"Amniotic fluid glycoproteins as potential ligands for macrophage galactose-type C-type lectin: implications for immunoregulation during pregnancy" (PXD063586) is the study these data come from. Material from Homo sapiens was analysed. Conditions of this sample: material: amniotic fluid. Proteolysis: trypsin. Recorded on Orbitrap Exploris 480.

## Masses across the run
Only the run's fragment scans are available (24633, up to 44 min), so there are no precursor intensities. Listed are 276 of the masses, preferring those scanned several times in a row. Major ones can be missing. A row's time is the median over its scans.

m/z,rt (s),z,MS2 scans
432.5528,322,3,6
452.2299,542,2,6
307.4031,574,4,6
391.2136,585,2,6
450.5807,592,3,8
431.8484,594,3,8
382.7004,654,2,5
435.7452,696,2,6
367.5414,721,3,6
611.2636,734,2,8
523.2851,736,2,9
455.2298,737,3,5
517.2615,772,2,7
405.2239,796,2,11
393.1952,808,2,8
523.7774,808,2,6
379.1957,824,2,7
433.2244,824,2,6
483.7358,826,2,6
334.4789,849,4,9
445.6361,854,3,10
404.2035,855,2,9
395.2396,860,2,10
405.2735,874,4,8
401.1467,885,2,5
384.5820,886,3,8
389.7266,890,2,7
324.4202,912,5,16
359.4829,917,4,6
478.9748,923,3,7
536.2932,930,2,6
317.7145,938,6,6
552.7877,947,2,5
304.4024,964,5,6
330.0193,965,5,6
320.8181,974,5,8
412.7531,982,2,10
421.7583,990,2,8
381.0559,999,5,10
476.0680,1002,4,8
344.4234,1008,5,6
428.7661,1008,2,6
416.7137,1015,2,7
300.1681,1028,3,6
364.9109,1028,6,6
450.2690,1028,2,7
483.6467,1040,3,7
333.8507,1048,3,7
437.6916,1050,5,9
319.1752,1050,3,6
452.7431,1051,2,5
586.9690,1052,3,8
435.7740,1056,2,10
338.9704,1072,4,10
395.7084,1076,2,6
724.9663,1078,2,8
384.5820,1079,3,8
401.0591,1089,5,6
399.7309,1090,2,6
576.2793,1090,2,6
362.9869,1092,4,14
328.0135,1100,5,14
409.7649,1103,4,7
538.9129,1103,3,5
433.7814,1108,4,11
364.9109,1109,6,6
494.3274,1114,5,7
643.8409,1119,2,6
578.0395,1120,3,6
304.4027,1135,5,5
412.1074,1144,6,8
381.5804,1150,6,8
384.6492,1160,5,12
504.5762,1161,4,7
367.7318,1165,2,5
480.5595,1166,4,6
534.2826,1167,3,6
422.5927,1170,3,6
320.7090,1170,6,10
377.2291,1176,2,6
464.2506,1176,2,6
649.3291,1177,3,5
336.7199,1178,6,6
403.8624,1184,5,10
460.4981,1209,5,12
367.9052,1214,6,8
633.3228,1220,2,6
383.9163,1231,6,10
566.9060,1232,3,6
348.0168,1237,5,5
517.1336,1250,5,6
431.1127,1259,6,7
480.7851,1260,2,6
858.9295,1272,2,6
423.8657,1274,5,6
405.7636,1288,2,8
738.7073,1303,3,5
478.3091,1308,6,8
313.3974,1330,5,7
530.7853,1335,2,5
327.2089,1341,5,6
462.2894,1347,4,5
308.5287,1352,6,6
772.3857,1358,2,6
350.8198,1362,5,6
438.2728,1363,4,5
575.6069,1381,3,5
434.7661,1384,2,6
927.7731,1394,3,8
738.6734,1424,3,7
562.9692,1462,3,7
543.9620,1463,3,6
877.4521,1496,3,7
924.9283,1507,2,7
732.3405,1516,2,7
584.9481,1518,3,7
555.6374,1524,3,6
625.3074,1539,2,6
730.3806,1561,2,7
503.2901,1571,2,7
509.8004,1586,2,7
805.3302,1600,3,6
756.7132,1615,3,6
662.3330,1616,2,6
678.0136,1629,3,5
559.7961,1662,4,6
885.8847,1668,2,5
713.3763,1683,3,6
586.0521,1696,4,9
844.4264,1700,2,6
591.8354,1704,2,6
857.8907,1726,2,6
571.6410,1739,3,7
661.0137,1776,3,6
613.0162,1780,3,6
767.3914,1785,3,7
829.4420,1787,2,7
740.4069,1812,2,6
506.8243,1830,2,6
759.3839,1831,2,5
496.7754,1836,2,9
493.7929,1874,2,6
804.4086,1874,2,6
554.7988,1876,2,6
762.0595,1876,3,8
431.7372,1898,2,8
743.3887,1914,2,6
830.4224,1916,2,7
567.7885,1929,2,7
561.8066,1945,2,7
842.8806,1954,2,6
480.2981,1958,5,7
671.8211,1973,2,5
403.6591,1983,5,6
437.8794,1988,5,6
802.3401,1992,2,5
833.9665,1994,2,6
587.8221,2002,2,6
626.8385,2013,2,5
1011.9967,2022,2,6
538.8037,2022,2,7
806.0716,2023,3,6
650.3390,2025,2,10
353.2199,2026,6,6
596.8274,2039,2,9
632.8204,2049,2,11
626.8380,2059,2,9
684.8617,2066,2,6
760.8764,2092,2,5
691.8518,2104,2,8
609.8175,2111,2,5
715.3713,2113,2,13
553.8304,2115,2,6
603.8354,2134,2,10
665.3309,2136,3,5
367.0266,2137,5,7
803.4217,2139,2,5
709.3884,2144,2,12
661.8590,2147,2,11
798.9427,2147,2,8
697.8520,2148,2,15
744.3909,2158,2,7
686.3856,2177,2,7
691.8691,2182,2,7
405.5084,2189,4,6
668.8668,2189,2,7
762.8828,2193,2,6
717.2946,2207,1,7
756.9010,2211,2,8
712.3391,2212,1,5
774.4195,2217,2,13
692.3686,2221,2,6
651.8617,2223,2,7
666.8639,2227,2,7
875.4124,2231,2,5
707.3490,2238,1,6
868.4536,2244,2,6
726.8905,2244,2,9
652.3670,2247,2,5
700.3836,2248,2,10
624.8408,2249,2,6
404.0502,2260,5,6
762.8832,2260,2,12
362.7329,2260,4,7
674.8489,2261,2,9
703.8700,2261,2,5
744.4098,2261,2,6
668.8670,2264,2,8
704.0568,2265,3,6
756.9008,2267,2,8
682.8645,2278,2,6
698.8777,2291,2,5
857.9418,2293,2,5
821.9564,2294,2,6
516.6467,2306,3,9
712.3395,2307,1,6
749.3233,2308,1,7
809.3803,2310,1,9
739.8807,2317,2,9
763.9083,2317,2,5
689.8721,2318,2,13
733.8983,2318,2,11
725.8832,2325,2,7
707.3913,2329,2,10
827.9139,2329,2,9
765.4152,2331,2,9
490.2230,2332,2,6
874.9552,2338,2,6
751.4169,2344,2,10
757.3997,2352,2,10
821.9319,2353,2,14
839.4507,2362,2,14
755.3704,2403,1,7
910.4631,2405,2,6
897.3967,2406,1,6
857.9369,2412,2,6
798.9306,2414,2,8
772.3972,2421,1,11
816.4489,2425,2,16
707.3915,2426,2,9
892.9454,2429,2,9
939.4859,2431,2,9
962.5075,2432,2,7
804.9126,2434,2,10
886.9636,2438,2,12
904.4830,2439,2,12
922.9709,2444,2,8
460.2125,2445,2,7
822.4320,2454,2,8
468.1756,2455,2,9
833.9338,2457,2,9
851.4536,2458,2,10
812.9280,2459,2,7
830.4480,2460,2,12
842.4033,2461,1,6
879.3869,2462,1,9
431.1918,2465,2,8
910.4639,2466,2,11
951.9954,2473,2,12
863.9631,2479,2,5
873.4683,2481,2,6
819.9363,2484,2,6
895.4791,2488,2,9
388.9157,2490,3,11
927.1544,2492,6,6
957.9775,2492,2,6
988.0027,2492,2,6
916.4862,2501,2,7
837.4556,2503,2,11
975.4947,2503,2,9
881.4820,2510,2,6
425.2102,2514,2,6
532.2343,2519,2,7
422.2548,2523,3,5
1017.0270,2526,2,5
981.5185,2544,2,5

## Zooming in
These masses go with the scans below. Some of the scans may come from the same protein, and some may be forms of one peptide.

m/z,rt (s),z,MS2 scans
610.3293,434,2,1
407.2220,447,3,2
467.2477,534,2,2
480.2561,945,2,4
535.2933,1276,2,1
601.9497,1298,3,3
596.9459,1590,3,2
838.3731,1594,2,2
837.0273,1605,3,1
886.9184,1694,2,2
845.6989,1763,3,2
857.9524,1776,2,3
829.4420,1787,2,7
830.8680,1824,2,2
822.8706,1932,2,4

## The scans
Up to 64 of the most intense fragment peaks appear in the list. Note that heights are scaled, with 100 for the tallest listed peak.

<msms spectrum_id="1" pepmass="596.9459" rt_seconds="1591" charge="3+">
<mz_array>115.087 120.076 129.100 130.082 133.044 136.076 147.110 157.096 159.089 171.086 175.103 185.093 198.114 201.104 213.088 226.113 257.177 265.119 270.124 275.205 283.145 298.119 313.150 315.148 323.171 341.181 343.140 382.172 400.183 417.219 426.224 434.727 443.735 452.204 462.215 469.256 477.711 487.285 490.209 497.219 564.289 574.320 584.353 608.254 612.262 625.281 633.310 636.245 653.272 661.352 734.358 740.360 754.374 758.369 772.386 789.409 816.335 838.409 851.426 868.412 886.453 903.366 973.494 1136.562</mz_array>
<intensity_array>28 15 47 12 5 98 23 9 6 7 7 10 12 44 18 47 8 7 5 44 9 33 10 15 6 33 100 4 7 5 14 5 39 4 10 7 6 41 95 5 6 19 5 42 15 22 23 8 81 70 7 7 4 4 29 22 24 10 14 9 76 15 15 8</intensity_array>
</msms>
Candidate sequences: {"(ac)-WNFYYSPQSSPDKK": "probable, 90%"}
From: Apolipoprotein B-100 (APOB, P04114)
Explained peaks: 343.140: b2; 136.076: imm Y; 490.209: b3; 653.272: b4; 886.453: y8; 661.352: y6; 201.104: a1; 275.205: y2; 487.285: y4; 443.735: y8++; 341.181: internal-PDK; 772.386: y7-NH3; 816.335: b5; 147.110: y1; 625.281: a4; 789.409: y7; 574.320: y5; 213.088: internal-PD; 612.262: internal-PQSSPD; 315.148: a2; 903.366: b6; 973.494: y9; 185.093: internal-SP; 313.150: internal-SPQ; 462.215: a3; 157.096: internal-SP-CO; 636.245: b4-NH3; 1136.562: y10; 400.183: internal-SPQS; 434.727: y8-H2O++

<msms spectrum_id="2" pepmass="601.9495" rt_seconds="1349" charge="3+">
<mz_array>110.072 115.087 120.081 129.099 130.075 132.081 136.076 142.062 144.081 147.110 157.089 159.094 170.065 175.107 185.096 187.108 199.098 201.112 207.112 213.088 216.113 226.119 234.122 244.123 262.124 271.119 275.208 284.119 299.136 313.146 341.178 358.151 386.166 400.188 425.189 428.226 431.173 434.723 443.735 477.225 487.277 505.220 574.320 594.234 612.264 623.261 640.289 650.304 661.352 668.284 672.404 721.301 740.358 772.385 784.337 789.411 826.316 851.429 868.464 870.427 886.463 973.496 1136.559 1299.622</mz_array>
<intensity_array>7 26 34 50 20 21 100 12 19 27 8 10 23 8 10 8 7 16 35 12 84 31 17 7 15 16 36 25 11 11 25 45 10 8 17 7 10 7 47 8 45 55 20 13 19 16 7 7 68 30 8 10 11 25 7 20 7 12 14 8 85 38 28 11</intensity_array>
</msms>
Relative to scan 1, this peptide measures about 15.01 Da heavier. Recurring here: scan 1's y2, y5, y6, y7, y8, y8++, y9 and y10. Moved by the same mass: that scan's b2 to 358.151, b3 to 505.220, b4 to 668.284.
Candidate sequences: {"(cam)-WNFYYSPQSSPDKK": "likely, 75%", "other": "unlikely, 25%"}
From: Apolipoprotein B-100 (APOB, P04114), if the peptide is right
Explained peaks: 136.076: imm Y; 886.463: y8; 216.113: a1; 661.352: y6; 505.220: b3; 443.735: y8++; 358.151: b2; 973.496: y9; 275.208: y2; 120.081: imm F; 226.119: internal-PQ; 668.284: b4; 1136.559: y10; 147.110: y1; 772.385: y7-NH3; 574.320: y5; 789.411: y7; 612.264: internal-PQSSPD; 213.088: internal-PD; 1299.622: y11; 159.094: imm W; 477.225: a3; 187.108: y3-NH3++; 640.289: a4

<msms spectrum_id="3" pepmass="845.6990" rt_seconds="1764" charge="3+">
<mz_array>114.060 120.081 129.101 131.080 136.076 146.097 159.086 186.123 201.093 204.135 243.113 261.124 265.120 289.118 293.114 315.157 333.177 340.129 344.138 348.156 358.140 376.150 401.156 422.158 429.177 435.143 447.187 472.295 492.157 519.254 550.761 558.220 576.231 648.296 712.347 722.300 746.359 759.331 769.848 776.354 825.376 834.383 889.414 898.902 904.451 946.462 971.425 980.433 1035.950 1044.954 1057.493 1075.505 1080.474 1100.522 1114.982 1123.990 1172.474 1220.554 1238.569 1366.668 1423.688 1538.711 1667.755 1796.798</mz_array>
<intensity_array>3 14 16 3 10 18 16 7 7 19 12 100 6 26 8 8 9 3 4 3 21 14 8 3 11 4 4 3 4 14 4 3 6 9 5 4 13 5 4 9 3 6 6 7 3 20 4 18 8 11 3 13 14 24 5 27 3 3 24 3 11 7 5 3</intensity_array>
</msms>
Candidate sequences: {"(+26)-DFSAEYEEDGKYEGLQEWEGK": "likely, 70%", "other": "unlikely, 30%"}
From: Apolipoprotein B-100 (APOB, P04114), if the peptide is right
Explained peaks: 261.124: a2; 1123.990: y19++; 289.118: b2; 1238.569: y10; 358.140: b3-H2O; 946.462: y8; 204.135: y2; 980.433: y16++; 129.101: y1-H2O; 120.081: imm F; 519.254: y4; 1080.474: y18++; 376.150: b3; 1075.505: y9; 429.177: b4-H2O; 1423.688: y12; 1044.954: y17++; 136.076: imm Y; 648.296: y5; 333.177: y3; 776.354: y6; 1035.950: y17-H2O++; 293.114: internal-EY; 898.902: y15++; 1538.711: y13; 186.123: y2-H2O; 265.120: internal-EY-CO; 576.231: b5; 834.383: y14++; 1114.982: y19-H2O++; 1667.755: y14; 759.331: y6-NH3; 712.347: y12++; 447.187: b4; 971.425: y16-H2O++; 1366.668: y11; 1057.493: y9-H2O; 1796.798: y15; 422.158: internal-EYE; 825.376: y14-H2O++; 348.156: a3; 1220.554: y10-H2O; 558.220: b5-H2O

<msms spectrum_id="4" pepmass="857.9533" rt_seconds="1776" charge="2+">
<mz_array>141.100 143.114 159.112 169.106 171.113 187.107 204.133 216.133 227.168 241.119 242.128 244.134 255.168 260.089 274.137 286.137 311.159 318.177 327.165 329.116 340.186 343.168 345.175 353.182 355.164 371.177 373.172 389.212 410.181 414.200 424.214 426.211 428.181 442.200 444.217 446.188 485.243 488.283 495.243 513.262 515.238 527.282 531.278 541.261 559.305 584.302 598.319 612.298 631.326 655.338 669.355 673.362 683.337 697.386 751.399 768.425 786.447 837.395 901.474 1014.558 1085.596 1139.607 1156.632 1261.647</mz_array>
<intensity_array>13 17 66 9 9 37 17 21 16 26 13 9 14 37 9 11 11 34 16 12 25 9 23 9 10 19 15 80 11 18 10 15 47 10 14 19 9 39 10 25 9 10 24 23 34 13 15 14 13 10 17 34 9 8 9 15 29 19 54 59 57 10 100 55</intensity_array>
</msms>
Candidate sequences: no peptide assigned

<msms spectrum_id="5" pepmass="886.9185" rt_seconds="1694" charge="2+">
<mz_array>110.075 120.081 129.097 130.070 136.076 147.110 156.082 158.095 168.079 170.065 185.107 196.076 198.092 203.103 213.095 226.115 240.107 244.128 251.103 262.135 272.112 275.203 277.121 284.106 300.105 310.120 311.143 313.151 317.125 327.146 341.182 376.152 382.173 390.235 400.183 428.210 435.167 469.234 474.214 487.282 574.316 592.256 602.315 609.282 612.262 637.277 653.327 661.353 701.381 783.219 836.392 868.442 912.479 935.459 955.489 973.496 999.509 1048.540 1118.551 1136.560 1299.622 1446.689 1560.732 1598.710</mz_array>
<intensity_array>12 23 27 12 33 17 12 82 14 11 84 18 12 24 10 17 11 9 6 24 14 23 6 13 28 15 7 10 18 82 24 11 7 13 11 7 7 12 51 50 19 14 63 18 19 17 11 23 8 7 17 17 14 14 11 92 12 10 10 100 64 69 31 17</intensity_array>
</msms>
Against scan 1, this peptide measures about 15.99 Da lighter. Recurring here: that scan's y5, y6, y9 and y10. Moved by the same mass: that scan's b2 to 327.146, b3 to 474.214, b4 to 637.277.
Candidate sequences: {"(+26)-WNFYYSPQSSPDKK": "probable, 85%", "other": "unlikely, 15%"}
From: Apolipoprotein B-100 (APOB, P04114)
Explained peaks: 1136.560: y10; 973.496: y9; 185.107: a1; 327.146: b2; 1446.689: y12; 1299.622: y11; 474.214: b3; 136.076: imm Y; 1560.732: y13; 341.182: internal-PDK; 661.353: y6; 120.081: imm F; 612.262: internal-PQSSPD; 574.316: y5; 609.282: a4; 637.277: b4; 310.120: b2-NH3; 390.235: y3; 955.489: y9-H2O; 400.183: internal-SPQS; 313.151: internal-SPQ; 1118.551: y10-H2O; 244.128: internal-DK; 251.103: internal-YS

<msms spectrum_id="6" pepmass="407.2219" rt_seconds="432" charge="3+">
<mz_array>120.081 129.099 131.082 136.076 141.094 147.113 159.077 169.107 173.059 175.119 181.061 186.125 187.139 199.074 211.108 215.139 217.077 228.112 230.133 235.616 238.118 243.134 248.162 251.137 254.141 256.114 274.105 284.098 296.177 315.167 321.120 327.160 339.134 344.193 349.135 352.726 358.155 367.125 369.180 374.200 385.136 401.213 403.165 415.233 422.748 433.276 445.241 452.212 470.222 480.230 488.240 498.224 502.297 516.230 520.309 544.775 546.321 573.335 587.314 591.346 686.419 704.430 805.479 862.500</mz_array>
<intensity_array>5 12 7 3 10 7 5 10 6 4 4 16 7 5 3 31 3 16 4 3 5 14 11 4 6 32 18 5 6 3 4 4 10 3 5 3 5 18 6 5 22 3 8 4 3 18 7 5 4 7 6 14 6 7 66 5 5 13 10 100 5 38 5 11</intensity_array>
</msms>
Candidate sequences: {"IEDGTLASK(cam)TK": "probable, 90%"}
From: Apolipoprotein B-100 (APOB, P04114)
Explained peaks: 591.346: y5; 520.309: y4; 704.430: y6; 215.139: a2; 274.105: internal-DGT; 433.276: y3; 498.224: b5-H2O; 243.134: b2; 573.335: y5-H2O; 862.500: y8; 248.162: y2; 147.113: y1; 131.082: internal-GT-CO; 516.230: b5; 445.241: internal-ASK(cam)T; 502.297: y4-H2O; 296.177: y5++; 159.077: internal-GT; 805.479: y7; 686.419: y6-H2O; 344.193: internal-ASK(cam); 422.748: y8-H2O++

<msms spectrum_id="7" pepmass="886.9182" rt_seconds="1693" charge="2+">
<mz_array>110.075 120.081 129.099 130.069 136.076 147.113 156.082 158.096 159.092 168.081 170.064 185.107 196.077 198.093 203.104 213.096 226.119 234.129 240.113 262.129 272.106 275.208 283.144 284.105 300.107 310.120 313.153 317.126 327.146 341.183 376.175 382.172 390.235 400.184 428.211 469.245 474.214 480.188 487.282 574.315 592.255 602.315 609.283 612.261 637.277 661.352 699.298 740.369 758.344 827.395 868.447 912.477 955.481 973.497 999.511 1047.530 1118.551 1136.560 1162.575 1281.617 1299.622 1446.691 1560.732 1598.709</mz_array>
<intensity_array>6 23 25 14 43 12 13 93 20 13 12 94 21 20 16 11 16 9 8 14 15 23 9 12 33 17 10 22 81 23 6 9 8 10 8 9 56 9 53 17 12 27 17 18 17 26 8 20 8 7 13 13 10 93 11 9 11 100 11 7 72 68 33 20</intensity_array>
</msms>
Same precursor as scan 5 and at about the same time. The peaks in common include scan 5's y3, y5, y6, y9, y10, y11, y12 and y13.
Candidate sequences: {"(+26)-WNFYYSPQSSPDKK": "probable, 85%", "other": "unlikely, 15%"}
From: Apolipoprotein B-100 (APOB, P04114)
Explained peaks: 1136.560: y10; 185.107: a1; 973.497: y9; 327.146: b2; 1299.622: y11; 1446.691: y12; 474.214: b3; 136.076: imm Y; 1560.732: y13; 661.352: y6; 275.208: y2; 341.183: internal-PDK; 120.081: imm F; 159.092: imm W; 612.261: internal-PQSSPD; 574.315: y5; 637.277: b4; 310.120: b2-NH3; 609.283: a4; 226.119: internal-PQ; 868.447: y8-H2O; 147.113: y1; 1118.551: y10-H2O; 400.184: internal-SPQS; 313.153: internal-SPQ; 955.481: y9-H2O; 390.235: y3; 428.211: internal-SPDK; 1281.617: y11-H2O

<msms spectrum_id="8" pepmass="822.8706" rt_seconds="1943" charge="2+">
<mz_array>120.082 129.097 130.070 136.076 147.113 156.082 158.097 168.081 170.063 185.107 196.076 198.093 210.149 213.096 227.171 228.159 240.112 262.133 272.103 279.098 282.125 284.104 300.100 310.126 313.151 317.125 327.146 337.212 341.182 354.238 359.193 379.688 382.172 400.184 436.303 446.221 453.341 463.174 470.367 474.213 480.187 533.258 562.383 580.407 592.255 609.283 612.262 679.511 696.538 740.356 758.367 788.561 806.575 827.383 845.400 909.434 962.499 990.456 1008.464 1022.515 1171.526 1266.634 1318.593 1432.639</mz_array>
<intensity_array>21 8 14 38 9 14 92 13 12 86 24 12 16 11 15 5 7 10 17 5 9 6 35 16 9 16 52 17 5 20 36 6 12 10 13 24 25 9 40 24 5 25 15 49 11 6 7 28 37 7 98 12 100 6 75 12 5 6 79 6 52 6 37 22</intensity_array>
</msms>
Relative to scan 7, the neutral mass is about 128.10 Da lighter. Recurring here: that scan's b2, b3 and y1. Moved by the same mass: scan 7's y5 to 446.221 (y4 here), y6 to 533.258 (y5 here), y9 to 845.400 (y8 here), y10 to 1008.464 (y9 here), y11 to 1171.526 (y10 here).
Candidate sequences: {"(+26)-WNFYYSPQSSPDK": "probable, 90%"}
From: Apolipoprotein B-100 (APOB, P04114)
Explained peaks: 758.367: y7; 185.107: a1; 1008.464: y9; 845.400: y8; 327.146: b2; 1171.526: y10; 136.076: imm Y; 1318.593: y11; 359.193: y3; 533.258: y5; 474.213: b3; 446.221: y4; 1432.639: y12; 120.082: imm F; 400.184: internal-SPQS; 147.113: y1; 313.151: internal-SPQ; 740.356: y7-H2O; 612.262: internal-PQSSPD; 379.688: y7++; 827.383: y8-H2O; 990.456: y9-H2O; 341.182: y3-H2O

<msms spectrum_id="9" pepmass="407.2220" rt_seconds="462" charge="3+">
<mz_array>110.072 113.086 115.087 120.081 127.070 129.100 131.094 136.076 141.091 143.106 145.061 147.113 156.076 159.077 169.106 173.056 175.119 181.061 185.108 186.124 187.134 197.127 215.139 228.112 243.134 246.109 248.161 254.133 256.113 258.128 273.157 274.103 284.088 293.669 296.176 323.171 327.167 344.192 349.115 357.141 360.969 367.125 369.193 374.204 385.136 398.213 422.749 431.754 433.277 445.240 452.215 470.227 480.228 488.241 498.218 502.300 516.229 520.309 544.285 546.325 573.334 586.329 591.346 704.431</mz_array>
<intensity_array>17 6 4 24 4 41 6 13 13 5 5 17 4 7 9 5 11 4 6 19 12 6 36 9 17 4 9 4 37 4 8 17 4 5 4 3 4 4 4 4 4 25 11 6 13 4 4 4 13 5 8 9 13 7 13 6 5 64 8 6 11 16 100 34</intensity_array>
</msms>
The same precursor as scan 6. Recurring here: scan 6's b5, y1, y2, y3, y4, y5, y5++ and y6.
Candidate sequences: {"IEDGTLASK(cam)TK": "probable, 90%"}
From: Apolipoprotein B-100 (APOB, P04114)
Explained peaks: 591.346: y5; 520.309: y4; 215.139: a2; 704.431: y6; 274.103: internal-DGT; 147.113: y1; 243.134: b2; 433.277: y3; 498.218: b5-H2O; 573.334: y5-H2O; 248.161: y2; 273.157: internal-SK(cam); 159.077: internal-GT; 502.300: y4-H2O; 374.204: internal-SK(cam)T; 145.061: internal-DG-CO; 445.240: internal-ASK(cam)T; 516.229: b5; 173.056: internal-DG; 296.176: y5++; 422.749: y8-H2O++; 431.754: y8++; 344.192: internal-ASK(cam)

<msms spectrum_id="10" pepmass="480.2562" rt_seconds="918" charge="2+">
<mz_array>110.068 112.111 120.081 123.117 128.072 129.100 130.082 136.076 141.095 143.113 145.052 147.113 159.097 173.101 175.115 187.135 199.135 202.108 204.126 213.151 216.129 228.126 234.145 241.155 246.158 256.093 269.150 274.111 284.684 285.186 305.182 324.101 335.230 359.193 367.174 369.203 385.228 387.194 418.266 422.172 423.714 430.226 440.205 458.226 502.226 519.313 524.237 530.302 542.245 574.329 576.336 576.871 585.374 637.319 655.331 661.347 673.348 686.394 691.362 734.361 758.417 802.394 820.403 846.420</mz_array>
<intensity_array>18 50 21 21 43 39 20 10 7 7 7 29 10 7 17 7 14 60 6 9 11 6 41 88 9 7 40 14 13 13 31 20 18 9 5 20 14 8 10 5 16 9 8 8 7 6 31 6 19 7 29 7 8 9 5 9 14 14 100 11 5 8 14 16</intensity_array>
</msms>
Candidate sequences: {"(+26)-IEDGTLASK": "probable, 85%", "other": "unlikely, 15%"}
From: Apolipoprotein B-100 (APOB, P04114)
Explained peaks: 691.362: y7; 241.155: a2; 112.111: a1; 234.145: y2; 269.150: b2; 305.182: y3; 524.237: b5-H2O; 147.113: y1; 576.336: y6; 542.245: b5; 820.403: y8; 673.348: y7-H2O; 418.266: y4; 637.319: b6-H2O; 802.394: y8-H2O; 519.313: y5; 655.331: b6

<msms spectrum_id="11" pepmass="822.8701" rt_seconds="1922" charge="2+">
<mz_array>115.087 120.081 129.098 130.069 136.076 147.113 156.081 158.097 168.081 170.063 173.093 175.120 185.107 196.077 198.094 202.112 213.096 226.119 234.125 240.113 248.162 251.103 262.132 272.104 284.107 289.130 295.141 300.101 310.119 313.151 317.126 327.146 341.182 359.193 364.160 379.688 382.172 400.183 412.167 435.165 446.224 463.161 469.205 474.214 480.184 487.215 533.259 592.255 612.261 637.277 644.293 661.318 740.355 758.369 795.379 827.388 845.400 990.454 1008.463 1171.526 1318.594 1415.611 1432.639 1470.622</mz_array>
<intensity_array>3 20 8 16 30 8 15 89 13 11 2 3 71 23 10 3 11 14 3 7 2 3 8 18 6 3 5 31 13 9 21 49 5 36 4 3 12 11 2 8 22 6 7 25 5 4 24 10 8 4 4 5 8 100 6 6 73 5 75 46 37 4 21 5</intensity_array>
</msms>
The same precursor as scan 8 and at about the same time. Shared peaks include scan 8's y5, y7, y7++, y8, y9, y10, y11 and y12.
Candidate sequences: {"(+26)-WNFYYSPQSSPDK": "probable, 85%", "other": "unlikely, 15%"}
From: Apolipoprotein B-100 (APOB, P04114)
Explained peaks: 758.369: y7; 1008.463: y9; 845.400: y8; 185.107: a1; 327.146: b2; 1171.526: y10; 1318.594: y11; 359.193: y3; 136.076: imm Y; 474.214: b3; 533.259: y5; 446.224: y4; 1432.639: y12; 120.081: imm F; 226.119: internal-PQ; 310.119: b2-NH3; 400.183: internal-SPQS; 313.151: internal-SPQ; 740.355: y7-H2O; 147.113: y1; 612.261: internal-PQSSPD; 827.388: y8-H2O; 661.318: y6; 341.182: y3-H2O; 990.454: y9-H2O; 295.141: internal-SPQ-H2O; 637.277: b4; 644.293: y6-NH3; 1415.611: y12-NH3; 251.103: internal-YS; 379.688: y7++

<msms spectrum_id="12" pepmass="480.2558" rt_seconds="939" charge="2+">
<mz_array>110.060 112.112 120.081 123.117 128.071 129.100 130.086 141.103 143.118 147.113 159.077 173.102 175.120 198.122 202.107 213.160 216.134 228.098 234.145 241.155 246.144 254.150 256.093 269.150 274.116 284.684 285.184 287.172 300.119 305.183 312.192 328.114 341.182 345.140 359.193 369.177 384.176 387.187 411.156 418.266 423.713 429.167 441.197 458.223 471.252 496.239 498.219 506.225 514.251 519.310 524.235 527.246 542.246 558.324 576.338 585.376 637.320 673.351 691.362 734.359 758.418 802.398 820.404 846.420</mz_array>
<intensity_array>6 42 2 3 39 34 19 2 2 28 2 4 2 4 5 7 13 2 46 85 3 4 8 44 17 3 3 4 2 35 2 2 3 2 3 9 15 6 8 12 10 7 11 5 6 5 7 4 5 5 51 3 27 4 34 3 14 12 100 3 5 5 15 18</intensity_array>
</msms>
Same precursor as scan 10 and at about the same time. Recurring here: that scan's y1, y2, y3, y4, y5, y6, y7 and y8.
Candidate sequences: {"(+26)-IEDGTLASK": "probable, 90%"}
From: Apolipoprotein B-100 (APOB, P04114)
Explained peaks: 691.362: y7; 241.155: a2; 524.235: b5-H2O; 234.145: y2; 269.150: b2; 112.112: a1; 305.183: y3; 576.338: y6; 147.113: y1; 542.246: b5; 130.086: y1-NH3; 384.176: b3; 820.404: y8; 637.320: b6-H2O; 216.134: y2-H2O; 673.351: y7-H2O; 418.266: y4; 441.197: b4; 387.187: internal-DGTL; 471.252: parent-H2O++; 514.251: a5; 802.398: y8-H2O; 519.310: y5; 558.324: y6-H2O; 287.172: y3-H2O; 159.077: internal-GT

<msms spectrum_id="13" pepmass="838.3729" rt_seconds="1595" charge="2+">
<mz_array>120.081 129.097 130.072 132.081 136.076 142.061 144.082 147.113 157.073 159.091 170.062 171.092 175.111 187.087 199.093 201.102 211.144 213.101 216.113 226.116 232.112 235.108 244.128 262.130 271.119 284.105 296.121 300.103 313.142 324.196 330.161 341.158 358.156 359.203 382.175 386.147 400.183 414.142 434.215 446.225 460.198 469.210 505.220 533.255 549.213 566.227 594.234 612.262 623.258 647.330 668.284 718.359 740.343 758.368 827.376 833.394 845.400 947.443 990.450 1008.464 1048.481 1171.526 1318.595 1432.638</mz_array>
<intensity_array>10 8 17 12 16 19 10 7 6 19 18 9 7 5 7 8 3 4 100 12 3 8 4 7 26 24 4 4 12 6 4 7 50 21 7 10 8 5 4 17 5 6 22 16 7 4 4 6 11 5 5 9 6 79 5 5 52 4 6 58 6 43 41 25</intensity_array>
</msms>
Against scan 8, this peptide measures about 31.00 Da heavier. Shared peaks include that scan's y4, y5, y7, y8, y9, y10, y11 and y12. Moved by the same mass: scan 8's b3 to 505.220.
Candidate sequences: {"(cam)-WNFYYSPQSSPDK": "probable, 90%"}
From: Apolipoprotein B-100 (APOB, P04114)
Explained peaks: 216.113: a1; 758.368: y7; 1008.464: y9; 845.400: y8; 1171.526: y10; 1318.595: y11; 1432.638: y12; 505.220: b3; 159.091: imm W; 446.225: y4; 533.255: y5; 136.076: imm Y; 120.081: imm F; 400.183: internal-SPQS; 147.113: y1; 612.262: internal-PQSSPD; 990.450: y9-H2O; 668.284: b4; 244.128: y2-H2O

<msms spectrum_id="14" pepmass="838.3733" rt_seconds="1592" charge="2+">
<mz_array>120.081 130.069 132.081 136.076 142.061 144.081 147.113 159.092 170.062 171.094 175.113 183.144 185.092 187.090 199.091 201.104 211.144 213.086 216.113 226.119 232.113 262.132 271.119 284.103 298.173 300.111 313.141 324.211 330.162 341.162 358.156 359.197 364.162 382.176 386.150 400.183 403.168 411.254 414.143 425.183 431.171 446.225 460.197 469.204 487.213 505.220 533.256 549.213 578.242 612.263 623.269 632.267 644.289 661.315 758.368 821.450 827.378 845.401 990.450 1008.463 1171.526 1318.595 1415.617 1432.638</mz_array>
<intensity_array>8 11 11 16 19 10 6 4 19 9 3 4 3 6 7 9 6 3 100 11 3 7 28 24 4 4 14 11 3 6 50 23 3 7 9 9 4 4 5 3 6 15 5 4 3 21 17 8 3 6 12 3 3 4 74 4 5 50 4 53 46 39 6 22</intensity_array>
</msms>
Same precursor as scan 13 and at about the same time. The peaks in common include scan 13's y4, y5, y7, y8, y9, y10, y11 and y12.
Candidate sequences: {"(cam)-WNFYYSPQSSPDK": "probable, 90%"}
From: Apolipoprotein B-100 (APOB, P04114)
Explained peaks: 216.113: a1; 758.368: y7; 1008.463: y9; 845.401: y8; 1171.526: y10; 1318.595: y11; 1432.638: y12; 505.220: b3; 533.256: y5; 136.076: imm Y; 446.225: y4; 226.119: internal-PQ; 400.183: internal-SPQS; 120.081: imm F; 1415.617: y12-NH3; 147.113: y1; 612.263: internal-PQSSPD; 990.450: y9-H2O; 159.092: imm W; 661.315: y6; 425.183: internal-NFY; 487.213: b3-H2O; 213.086: internal-PD; 644.289: y6-NH3; 185.092: internal-SP

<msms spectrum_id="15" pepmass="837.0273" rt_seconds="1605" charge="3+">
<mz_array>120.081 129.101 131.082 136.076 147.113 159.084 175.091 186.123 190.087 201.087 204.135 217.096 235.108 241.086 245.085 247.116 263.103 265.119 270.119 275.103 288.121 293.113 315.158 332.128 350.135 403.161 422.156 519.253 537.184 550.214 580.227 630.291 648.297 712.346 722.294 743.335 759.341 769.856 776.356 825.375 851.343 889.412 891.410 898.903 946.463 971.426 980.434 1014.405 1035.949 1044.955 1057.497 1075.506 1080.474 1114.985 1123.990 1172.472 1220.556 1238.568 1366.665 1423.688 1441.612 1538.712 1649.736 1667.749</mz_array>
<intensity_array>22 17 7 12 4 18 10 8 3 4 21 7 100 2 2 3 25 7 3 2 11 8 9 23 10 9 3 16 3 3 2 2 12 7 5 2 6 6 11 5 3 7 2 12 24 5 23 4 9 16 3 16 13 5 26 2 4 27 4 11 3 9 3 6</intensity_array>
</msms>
Candidate sequences: {"DFSAEYEEDGKYEGLQEWEGK": "confident, 99%"}
From: Apolipoprotein B-100 (APOB, P04114)
Explained peaks: 235.108: a2; 1238.568: y10; 1123.990: y19++; 263.103: b2; 946.463: y8; 980.434: y16++; 120.081: imm F; 204.135: y2; 129.101: y1-H2O; 519.253: y4; 1044.955: y17++; 1075.506: y9; 1080.474: y18++; 648.297: y5; 136.076: imm Y; 898.903: y15++; 1423.688: y12; 288.121: internal-SAE; 776.356: y6; 350.135: b3; 403.161: b4-H2O; 1035.949: y17-H2O++; 1538.712: y13; 293.113: internal-EY; 186.123: y2-H2O; 712.346: y12++; 265.119: internal-EY-CO; 769.856: y13++; 1667.749: y14; 1114.985: y19-H2O++; 825.375: y14-H2O++; 971.426: y16-H2O++; 147.113: y1; 201.087: internal-AE; 1220.556: y10-H2O; 1366.665: y11; 550.214: b5; 1057.497: y9-H2O; 537.184: internal-YEED; 422.156: internal-EYE; 1649.736: y14-H2O; 630.291: y5-H2O; 275.103: internal-EY-H2O

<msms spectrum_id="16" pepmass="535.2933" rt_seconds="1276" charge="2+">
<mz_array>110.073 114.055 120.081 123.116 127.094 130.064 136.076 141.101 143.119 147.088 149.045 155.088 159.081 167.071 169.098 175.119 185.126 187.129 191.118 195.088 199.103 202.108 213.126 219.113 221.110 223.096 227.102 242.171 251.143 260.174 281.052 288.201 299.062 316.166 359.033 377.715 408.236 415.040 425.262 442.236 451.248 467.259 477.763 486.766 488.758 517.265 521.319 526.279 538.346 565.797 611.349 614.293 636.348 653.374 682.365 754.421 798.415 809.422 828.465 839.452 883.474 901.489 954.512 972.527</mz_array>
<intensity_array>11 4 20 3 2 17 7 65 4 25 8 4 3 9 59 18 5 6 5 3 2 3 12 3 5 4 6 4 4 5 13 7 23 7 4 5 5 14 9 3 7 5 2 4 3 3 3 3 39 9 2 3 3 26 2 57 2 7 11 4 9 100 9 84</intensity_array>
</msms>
Candidate sequences: {"PAFTDLHLR": "confident, 99%"}
From: Apolipoprotein B-100 (APOB, P04114)
Explained peaks: 901.489: y7; 972.527: y8; 141.101: a2; 169.098: b2; 754.421: y6; 538.346: y4; 653.374: y5; 120.081: imm F; 175.119: y1; 110.073: imm H; 425.262: y3; 954.512: y8-H2O; 883.474: y7-H2O; 316.166: b3; 451.248: y7++; 288.201: y2; 191.118: internal-AF-CO; 408.236: y3-NH3; 377.715: y6++; 486.766: y8++; 521.319: y4-NH3; 636.348: y5-NH3; 219.113: internal-AF; 477.763: y8-H2O++

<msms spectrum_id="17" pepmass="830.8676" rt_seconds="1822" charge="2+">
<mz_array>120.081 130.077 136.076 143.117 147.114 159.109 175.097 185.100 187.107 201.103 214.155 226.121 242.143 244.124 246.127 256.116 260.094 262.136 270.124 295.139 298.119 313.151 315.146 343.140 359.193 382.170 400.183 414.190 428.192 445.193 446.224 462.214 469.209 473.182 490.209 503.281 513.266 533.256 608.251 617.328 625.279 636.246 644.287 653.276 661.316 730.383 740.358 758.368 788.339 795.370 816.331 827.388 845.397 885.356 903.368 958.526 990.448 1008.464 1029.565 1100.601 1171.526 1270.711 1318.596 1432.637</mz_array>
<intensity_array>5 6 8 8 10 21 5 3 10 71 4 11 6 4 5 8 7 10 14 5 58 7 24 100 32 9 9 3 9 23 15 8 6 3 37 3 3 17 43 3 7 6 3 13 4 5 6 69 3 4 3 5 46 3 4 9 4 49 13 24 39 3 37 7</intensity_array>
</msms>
Relative to scan 13, this peptide measures about 15.01 Da lighter. Recurring here: scan 13's y4, y5, y7, y8, y9, y10, y11 and y12. Shifted by that mass: scan 13's b3 to 490.209, b4 to 653.276.
Candidate sequences: {"(ac)-WNFYYSPQSSPDK": "probable, 90%"}
From: Apolipoprotein B-100 (APOB, P04114)
Explained peaks: 343.140: b2; 201.103: a1; 758.368: y7; 1008.464: y9; 845.397: y8; 1171.526: y10; 1318.596: y11; 490.209: b3; 359.193: y3; 315.146: a2; 533.256: y5; 446.224: y4; 653.276: b4; 226.121: internal-PQ; 147.114: y1; 400.183: internal-SPQS; 136.076: imm Y; 462.214: a3; 313.151: internal-SPQ; 1432.637: y12; 625.279: a4; 740.358: y7-H2O; 636.246: b4-NH3; 120.081: imm F; 827.388: y8-H2O; 295.139: internal-SPQ-H2O; 903.368: b6; 990.448: y9-H2O; 661.316: y6; 885.356: b6-H2O; 816.331: b5; 473.182: b3-NH3; 788.339: a5; 644.287: y6-NH3

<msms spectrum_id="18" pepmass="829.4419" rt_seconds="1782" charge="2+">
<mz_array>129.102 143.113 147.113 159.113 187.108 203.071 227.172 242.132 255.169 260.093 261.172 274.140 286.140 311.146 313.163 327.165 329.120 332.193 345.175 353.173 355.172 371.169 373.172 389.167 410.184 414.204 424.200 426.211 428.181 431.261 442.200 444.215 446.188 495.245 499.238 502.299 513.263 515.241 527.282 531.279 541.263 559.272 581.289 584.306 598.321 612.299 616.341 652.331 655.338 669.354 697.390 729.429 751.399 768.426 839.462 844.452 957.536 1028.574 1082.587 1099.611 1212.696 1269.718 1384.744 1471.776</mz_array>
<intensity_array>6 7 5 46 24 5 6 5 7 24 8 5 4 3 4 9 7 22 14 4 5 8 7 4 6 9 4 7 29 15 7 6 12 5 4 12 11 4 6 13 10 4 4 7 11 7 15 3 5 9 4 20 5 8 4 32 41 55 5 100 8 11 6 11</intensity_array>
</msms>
Candidate sequences: {"SVSDGIAALDLNAVANK": "confident, 99%"}
From: Apolipoprotein B-100 (APOB, P04114)
Explained peaks: 1099.611: y11; 1028.574: y10; 159.113: a2; 957.536: y9; 844.452: y8; 428.181: b5-H2O; 187.108: b2; 332.193: y3; 729.429: y7; 431.261: y4; 616.341: y6; 531.279: a6; 502.299: y5; 446.188: b5; 1269.718: y13; 1471.776: y15; 541.263: b6-H2O; 1212.696: y12; 373.172: internal-SDGI; 612.299: b7-H2O; 129.102: y1-H2O; 1384.744: y14; 147.113: y1; 1082.587: y11-NH3; 274.140: b3; 559.272: b6; 286.140: internal-DGI; 389.167: b4

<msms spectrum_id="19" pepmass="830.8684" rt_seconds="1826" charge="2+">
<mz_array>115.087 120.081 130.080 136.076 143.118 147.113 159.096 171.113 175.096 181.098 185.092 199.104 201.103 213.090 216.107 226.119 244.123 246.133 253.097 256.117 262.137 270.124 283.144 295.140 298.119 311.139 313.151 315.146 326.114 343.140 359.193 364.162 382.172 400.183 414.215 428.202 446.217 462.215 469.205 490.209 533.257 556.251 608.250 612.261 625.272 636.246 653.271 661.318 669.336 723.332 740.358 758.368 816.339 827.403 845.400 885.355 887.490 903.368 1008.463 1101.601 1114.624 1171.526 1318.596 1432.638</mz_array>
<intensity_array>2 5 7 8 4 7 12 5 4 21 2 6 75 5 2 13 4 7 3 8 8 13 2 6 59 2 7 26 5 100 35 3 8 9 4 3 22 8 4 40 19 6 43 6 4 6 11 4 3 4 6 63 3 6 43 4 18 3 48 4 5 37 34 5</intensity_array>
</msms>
The same precursor as scan 17 and at about the same time. Recurring here: scan 17's y5, y6, y7, y8, y9, y10, y11 and y12.
Candidate sequences: {"(ac)-WNFYYSPQSSPDK": "probable, 90%"}
From: Apolipoprotein B-100 (APOB, P04114)
Explained peaks: 343.140: b2; 201.103: a1; 758.368: y7; 1008.463: y9; 845.400: y8; 490.209: b3; 1171.526: y10; 359.193: y3; 1318.596: y11; 315.146: a2; 533.257: y5; 226.119: internal-PQ; 653.271: b4; 400.183: internal-SPQS; 136.076: imm Y; 262.137: y2; 462.215: a3; 147.113: y1; 313.151: internal-SPQ; 612.261: internal-PQSSPD; 636.246: b4-NH3; 295.140: internal-SPQ-H2O; 740.358: y7-H2O; 120.081: imm F; 1432.638: y12; 326.114: b2-NH3; 625.272: a4; 661.318: y6; 885.355: b6-H2O; 903.368: b6; 816.339: b5; 185.092: internal-SP; 311.139: internal-FY; 283.144: internal-FY-CO

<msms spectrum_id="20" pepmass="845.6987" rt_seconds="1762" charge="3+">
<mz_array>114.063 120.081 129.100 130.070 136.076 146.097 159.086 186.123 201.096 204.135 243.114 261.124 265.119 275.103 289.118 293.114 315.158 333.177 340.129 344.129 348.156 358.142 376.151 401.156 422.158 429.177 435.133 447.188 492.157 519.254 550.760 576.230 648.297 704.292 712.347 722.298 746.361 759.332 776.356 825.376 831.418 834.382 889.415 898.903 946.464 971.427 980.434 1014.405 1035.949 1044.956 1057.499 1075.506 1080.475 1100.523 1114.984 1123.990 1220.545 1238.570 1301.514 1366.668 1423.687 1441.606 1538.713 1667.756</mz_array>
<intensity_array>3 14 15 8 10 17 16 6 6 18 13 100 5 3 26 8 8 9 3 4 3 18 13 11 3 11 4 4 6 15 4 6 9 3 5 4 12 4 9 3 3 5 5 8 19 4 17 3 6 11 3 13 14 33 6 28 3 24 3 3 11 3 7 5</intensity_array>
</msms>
Against scan 15, this peptide measures about 26.01 Da heavier. The peaks in common include that scan's y12++, y13, y14, y15++, y16++, y17++, y18++ and y19++. Moved by the same mass: that scan's b2 to 289.118, b3 to 376.151, b5 to 576.230.
Candidate sequences: {"(+26)-DFSAEYEEDGKYEGLQEWEGK": "likely, 80%", "other": "unlikely, 20%"}
From: Apolipoprotein B-100 (APOB, P04114), if the peptide is right
Explained peaks: 261.124: a2; 1123.990: y19++; 289.118: b2; 1238.570: y10; 946.464: y8; 358.142: b3-H2O; 204.135: y2; 980.434: y16++; 519.254: y4; 1080.475: y18++; 120.081: imm F; 1075.506: y9; 376.151: b3; 1044.956: y17++; 1423.687: y12; 429.177: b4-H2O; 136.076: imm Y; 333.177: y3; 648.297: y5; 776.356: y6; 293.114: internal-EY; 898.903: y15++; 1538.713: y13; 186.123: y2-H2O; 1035.949: y17-H2O++; 1114.984: y19-H2O++; 576.230: b5; 712.347: y12++; 834.382: y14++; 265.119: internal-EY-CO; 1667.756: y14; 759.332: y6-NH3; 447.188: b4; 971.427: y16-H2O++; 422.158: internal-EYE; 1057.499: y9-H2O; 1366.668: y11; 825.376: y14-H2O++; 348.156: a3; 275.103: internal-EY-H2O

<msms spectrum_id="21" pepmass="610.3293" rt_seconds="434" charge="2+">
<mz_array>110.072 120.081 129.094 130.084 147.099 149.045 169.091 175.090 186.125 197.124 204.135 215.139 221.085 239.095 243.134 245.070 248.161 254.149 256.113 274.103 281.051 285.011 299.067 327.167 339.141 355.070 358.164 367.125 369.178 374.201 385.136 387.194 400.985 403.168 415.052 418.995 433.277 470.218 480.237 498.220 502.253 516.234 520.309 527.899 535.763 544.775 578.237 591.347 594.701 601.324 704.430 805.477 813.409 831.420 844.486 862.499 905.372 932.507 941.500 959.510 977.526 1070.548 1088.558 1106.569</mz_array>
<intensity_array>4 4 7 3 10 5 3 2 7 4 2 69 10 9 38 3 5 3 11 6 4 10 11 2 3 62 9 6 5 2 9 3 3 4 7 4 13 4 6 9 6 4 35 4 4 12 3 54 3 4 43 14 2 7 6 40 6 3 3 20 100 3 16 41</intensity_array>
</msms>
The same neutral mass as scan 9, at another charge and at about the same time. Shared peaks include scan 9's b2, b5, y2, y3, y4, y5 and y6.
Candidate sequences: {"IEDGTLASK(cam)TK": "likely, 70%", "other": "unlikely, 30%"}
From: Apolipoprotein B-100 (APOB, P04114), if the peptide is right
Explained peaks: 977.526: y9; 215.139: a2; 591.347: y5; 704.430: y6; 1106.569: y10; 862.499: y8; 243.134: b2; 520.309: y4; 959.510: y9-H2O; 1088.558: y10-H2O; 805.477: y7; 433.277: y3; 358.164: b3; 498.220: b5-H2O; 274.103: internal-DGT; 844.486: y8-H2O; 248.161: y2; 601.324: parent-H2O++; 516.234: b5; 130.084: y1-NH3; 374.201: internal-SK(cam)T

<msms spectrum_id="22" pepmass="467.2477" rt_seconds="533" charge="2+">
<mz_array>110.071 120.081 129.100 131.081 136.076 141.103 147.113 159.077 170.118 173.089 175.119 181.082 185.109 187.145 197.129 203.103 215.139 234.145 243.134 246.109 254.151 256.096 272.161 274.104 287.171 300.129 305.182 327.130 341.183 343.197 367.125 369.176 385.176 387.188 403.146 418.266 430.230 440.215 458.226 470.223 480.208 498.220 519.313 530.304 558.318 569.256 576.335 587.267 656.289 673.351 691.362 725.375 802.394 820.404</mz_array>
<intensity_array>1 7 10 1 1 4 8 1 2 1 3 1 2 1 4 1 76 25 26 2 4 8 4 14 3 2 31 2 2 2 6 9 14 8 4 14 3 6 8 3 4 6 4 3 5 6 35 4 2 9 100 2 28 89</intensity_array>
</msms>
Relative to scan 12, the neutral mass is about 26.02 Da lighter. The peaks in common include scan 12's y1, y2, y3, y4, y5, y6, y7 and y8. Shifted by that mass: scan 12's b2 to 243.134.
Candidate sequences: {"IEDGTLASK": "confident, 99%"}
From: Apolipoprotein B-100 (APOB, P04114)
Explained peaks: 691.362: y7; 820.404: y8; 215.139: a2; 576.335: y6; 305.182: y3; 802.394: y8-H2O; 243.134: b2; 234.145: y2; 418.266: y4; 274.104: internal-DGT; 673.351: y7-H2O; 387.188: internal-DGTL; 147.113: y1; 498.220: b5-H2O; 254.151: internal-GTL-H2O; 519.313: y5; 403.146: internal-EDGT; 272.161: internal-GTL; 287.171: y3-H2O; 343.197: internal-GTLA; 131.081: internal-GT-CO; 159.077: internal-GT

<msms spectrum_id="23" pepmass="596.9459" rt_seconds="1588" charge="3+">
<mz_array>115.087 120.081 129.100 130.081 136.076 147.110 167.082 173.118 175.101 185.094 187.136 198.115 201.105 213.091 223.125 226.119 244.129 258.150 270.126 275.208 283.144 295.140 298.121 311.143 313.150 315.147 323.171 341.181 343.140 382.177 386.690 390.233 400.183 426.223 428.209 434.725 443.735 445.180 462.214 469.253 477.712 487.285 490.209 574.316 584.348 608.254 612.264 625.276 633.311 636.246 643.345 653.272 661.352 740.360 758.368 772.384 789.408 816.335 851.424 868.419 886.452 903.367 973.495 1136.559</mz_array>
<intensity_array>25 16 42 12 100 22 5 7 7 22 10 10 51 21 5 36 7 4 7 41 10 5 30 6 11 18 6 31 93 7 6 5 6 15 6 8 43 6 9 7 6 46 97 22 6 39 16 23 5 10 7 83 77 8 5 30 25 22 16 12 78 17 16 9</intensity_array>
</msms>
Same precursor as scan 1 and at about the same time. Shared peaks include scan 1's y2, y4, y5, y6, y7, y8++, y9 and y10.
Candidate sequences: {"(ac)-WNFYYSPQSSPDKK": "probable, 90%"}
From: Apolipoprotein B-100 (APOB, P04114)
Explained peaks: 136.076: imm Y; 490.209: b3; 343.140: b2; 653.272: b4; 661.352: y6; 201.105: a1; 487.285: y4; 443.735: y8++; 275.208: y2; 226.119: internal-PQ; 341.181: internal-PDK; 772.384: y7-NH3; 789.408: y7; 625.276: a4; 816.335: b5; 185.094: internal-SP; 574.316: y5; 315.147: a2; 903.367: b6; 612.264: internal-PQSSPD; 973.495: y9; 120.081: imm F; 313.150: internal-SPQ; 636.246: b4-NH3; 462.214: a3; 1136.559: y10; 244.129: internal-DK; 643.345: y6-H2O; 400.183: internal-SPQS; 295.140: internal-SPQ-H2O; 167.082: internal-SP-H2O; 390.233: y3

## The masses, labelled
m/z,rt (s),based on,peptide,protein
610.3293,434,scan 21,IEDGTLASK(cam)TK (uncertain),"APOB, if the peptide is right"
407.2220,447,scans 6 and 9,IEDGTLASK(cam)TK,APOB
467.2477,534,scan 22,IEDGTLASK,APOB
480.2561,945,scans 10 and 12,(+26)-IEDGTLASK,APOB
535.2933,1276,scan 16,PAFTDLHLR,APOB
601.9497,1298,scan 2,(cam)-WNFYYSPQSSPDKK (uncertain),"APOB, if the peptide is right"
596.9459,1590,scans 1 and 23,(ac)-WNFYYSPQSSPDKK,APOB
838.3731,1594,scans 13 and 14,(cam)-WNFYYSPQSSPDK,APOB
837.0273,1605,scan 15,DFSAEYEEDGKYEGLQEWEGK,APOB
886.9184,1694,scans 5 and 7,(+26)-WNFYYSPQSSPDKK,APOB
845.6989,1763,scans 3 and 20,(+26)-DFSAEYEEDGKYEGLQEWEGK (uncertain),"APOB, if the peptide is right"
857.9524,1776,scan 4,unknown,-
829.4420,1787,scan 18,SVSDGIAALDLNAVANK,APOB
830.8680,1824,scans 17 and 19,(ac)-WNFYYSPQSSPDK,APOB
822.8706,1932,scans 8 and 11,(+26)-WNFYYSPQSSPDK,APOB

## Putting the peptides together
- Scans 1, 5, 6, 7, 8, 9, 10, 11, 12, 13, 14, 15, 16, 17, 18, 19, 22 and 23: 7 peptides of Apolipoprotein B-100 (APOB, P04114). These scans cover residues 3830-3846, 3936-3946, 3953-3973, 3981-3989 and 4022-4035 of its 4563 residues. Scans 2, 3, 20 and 21 may belong here too.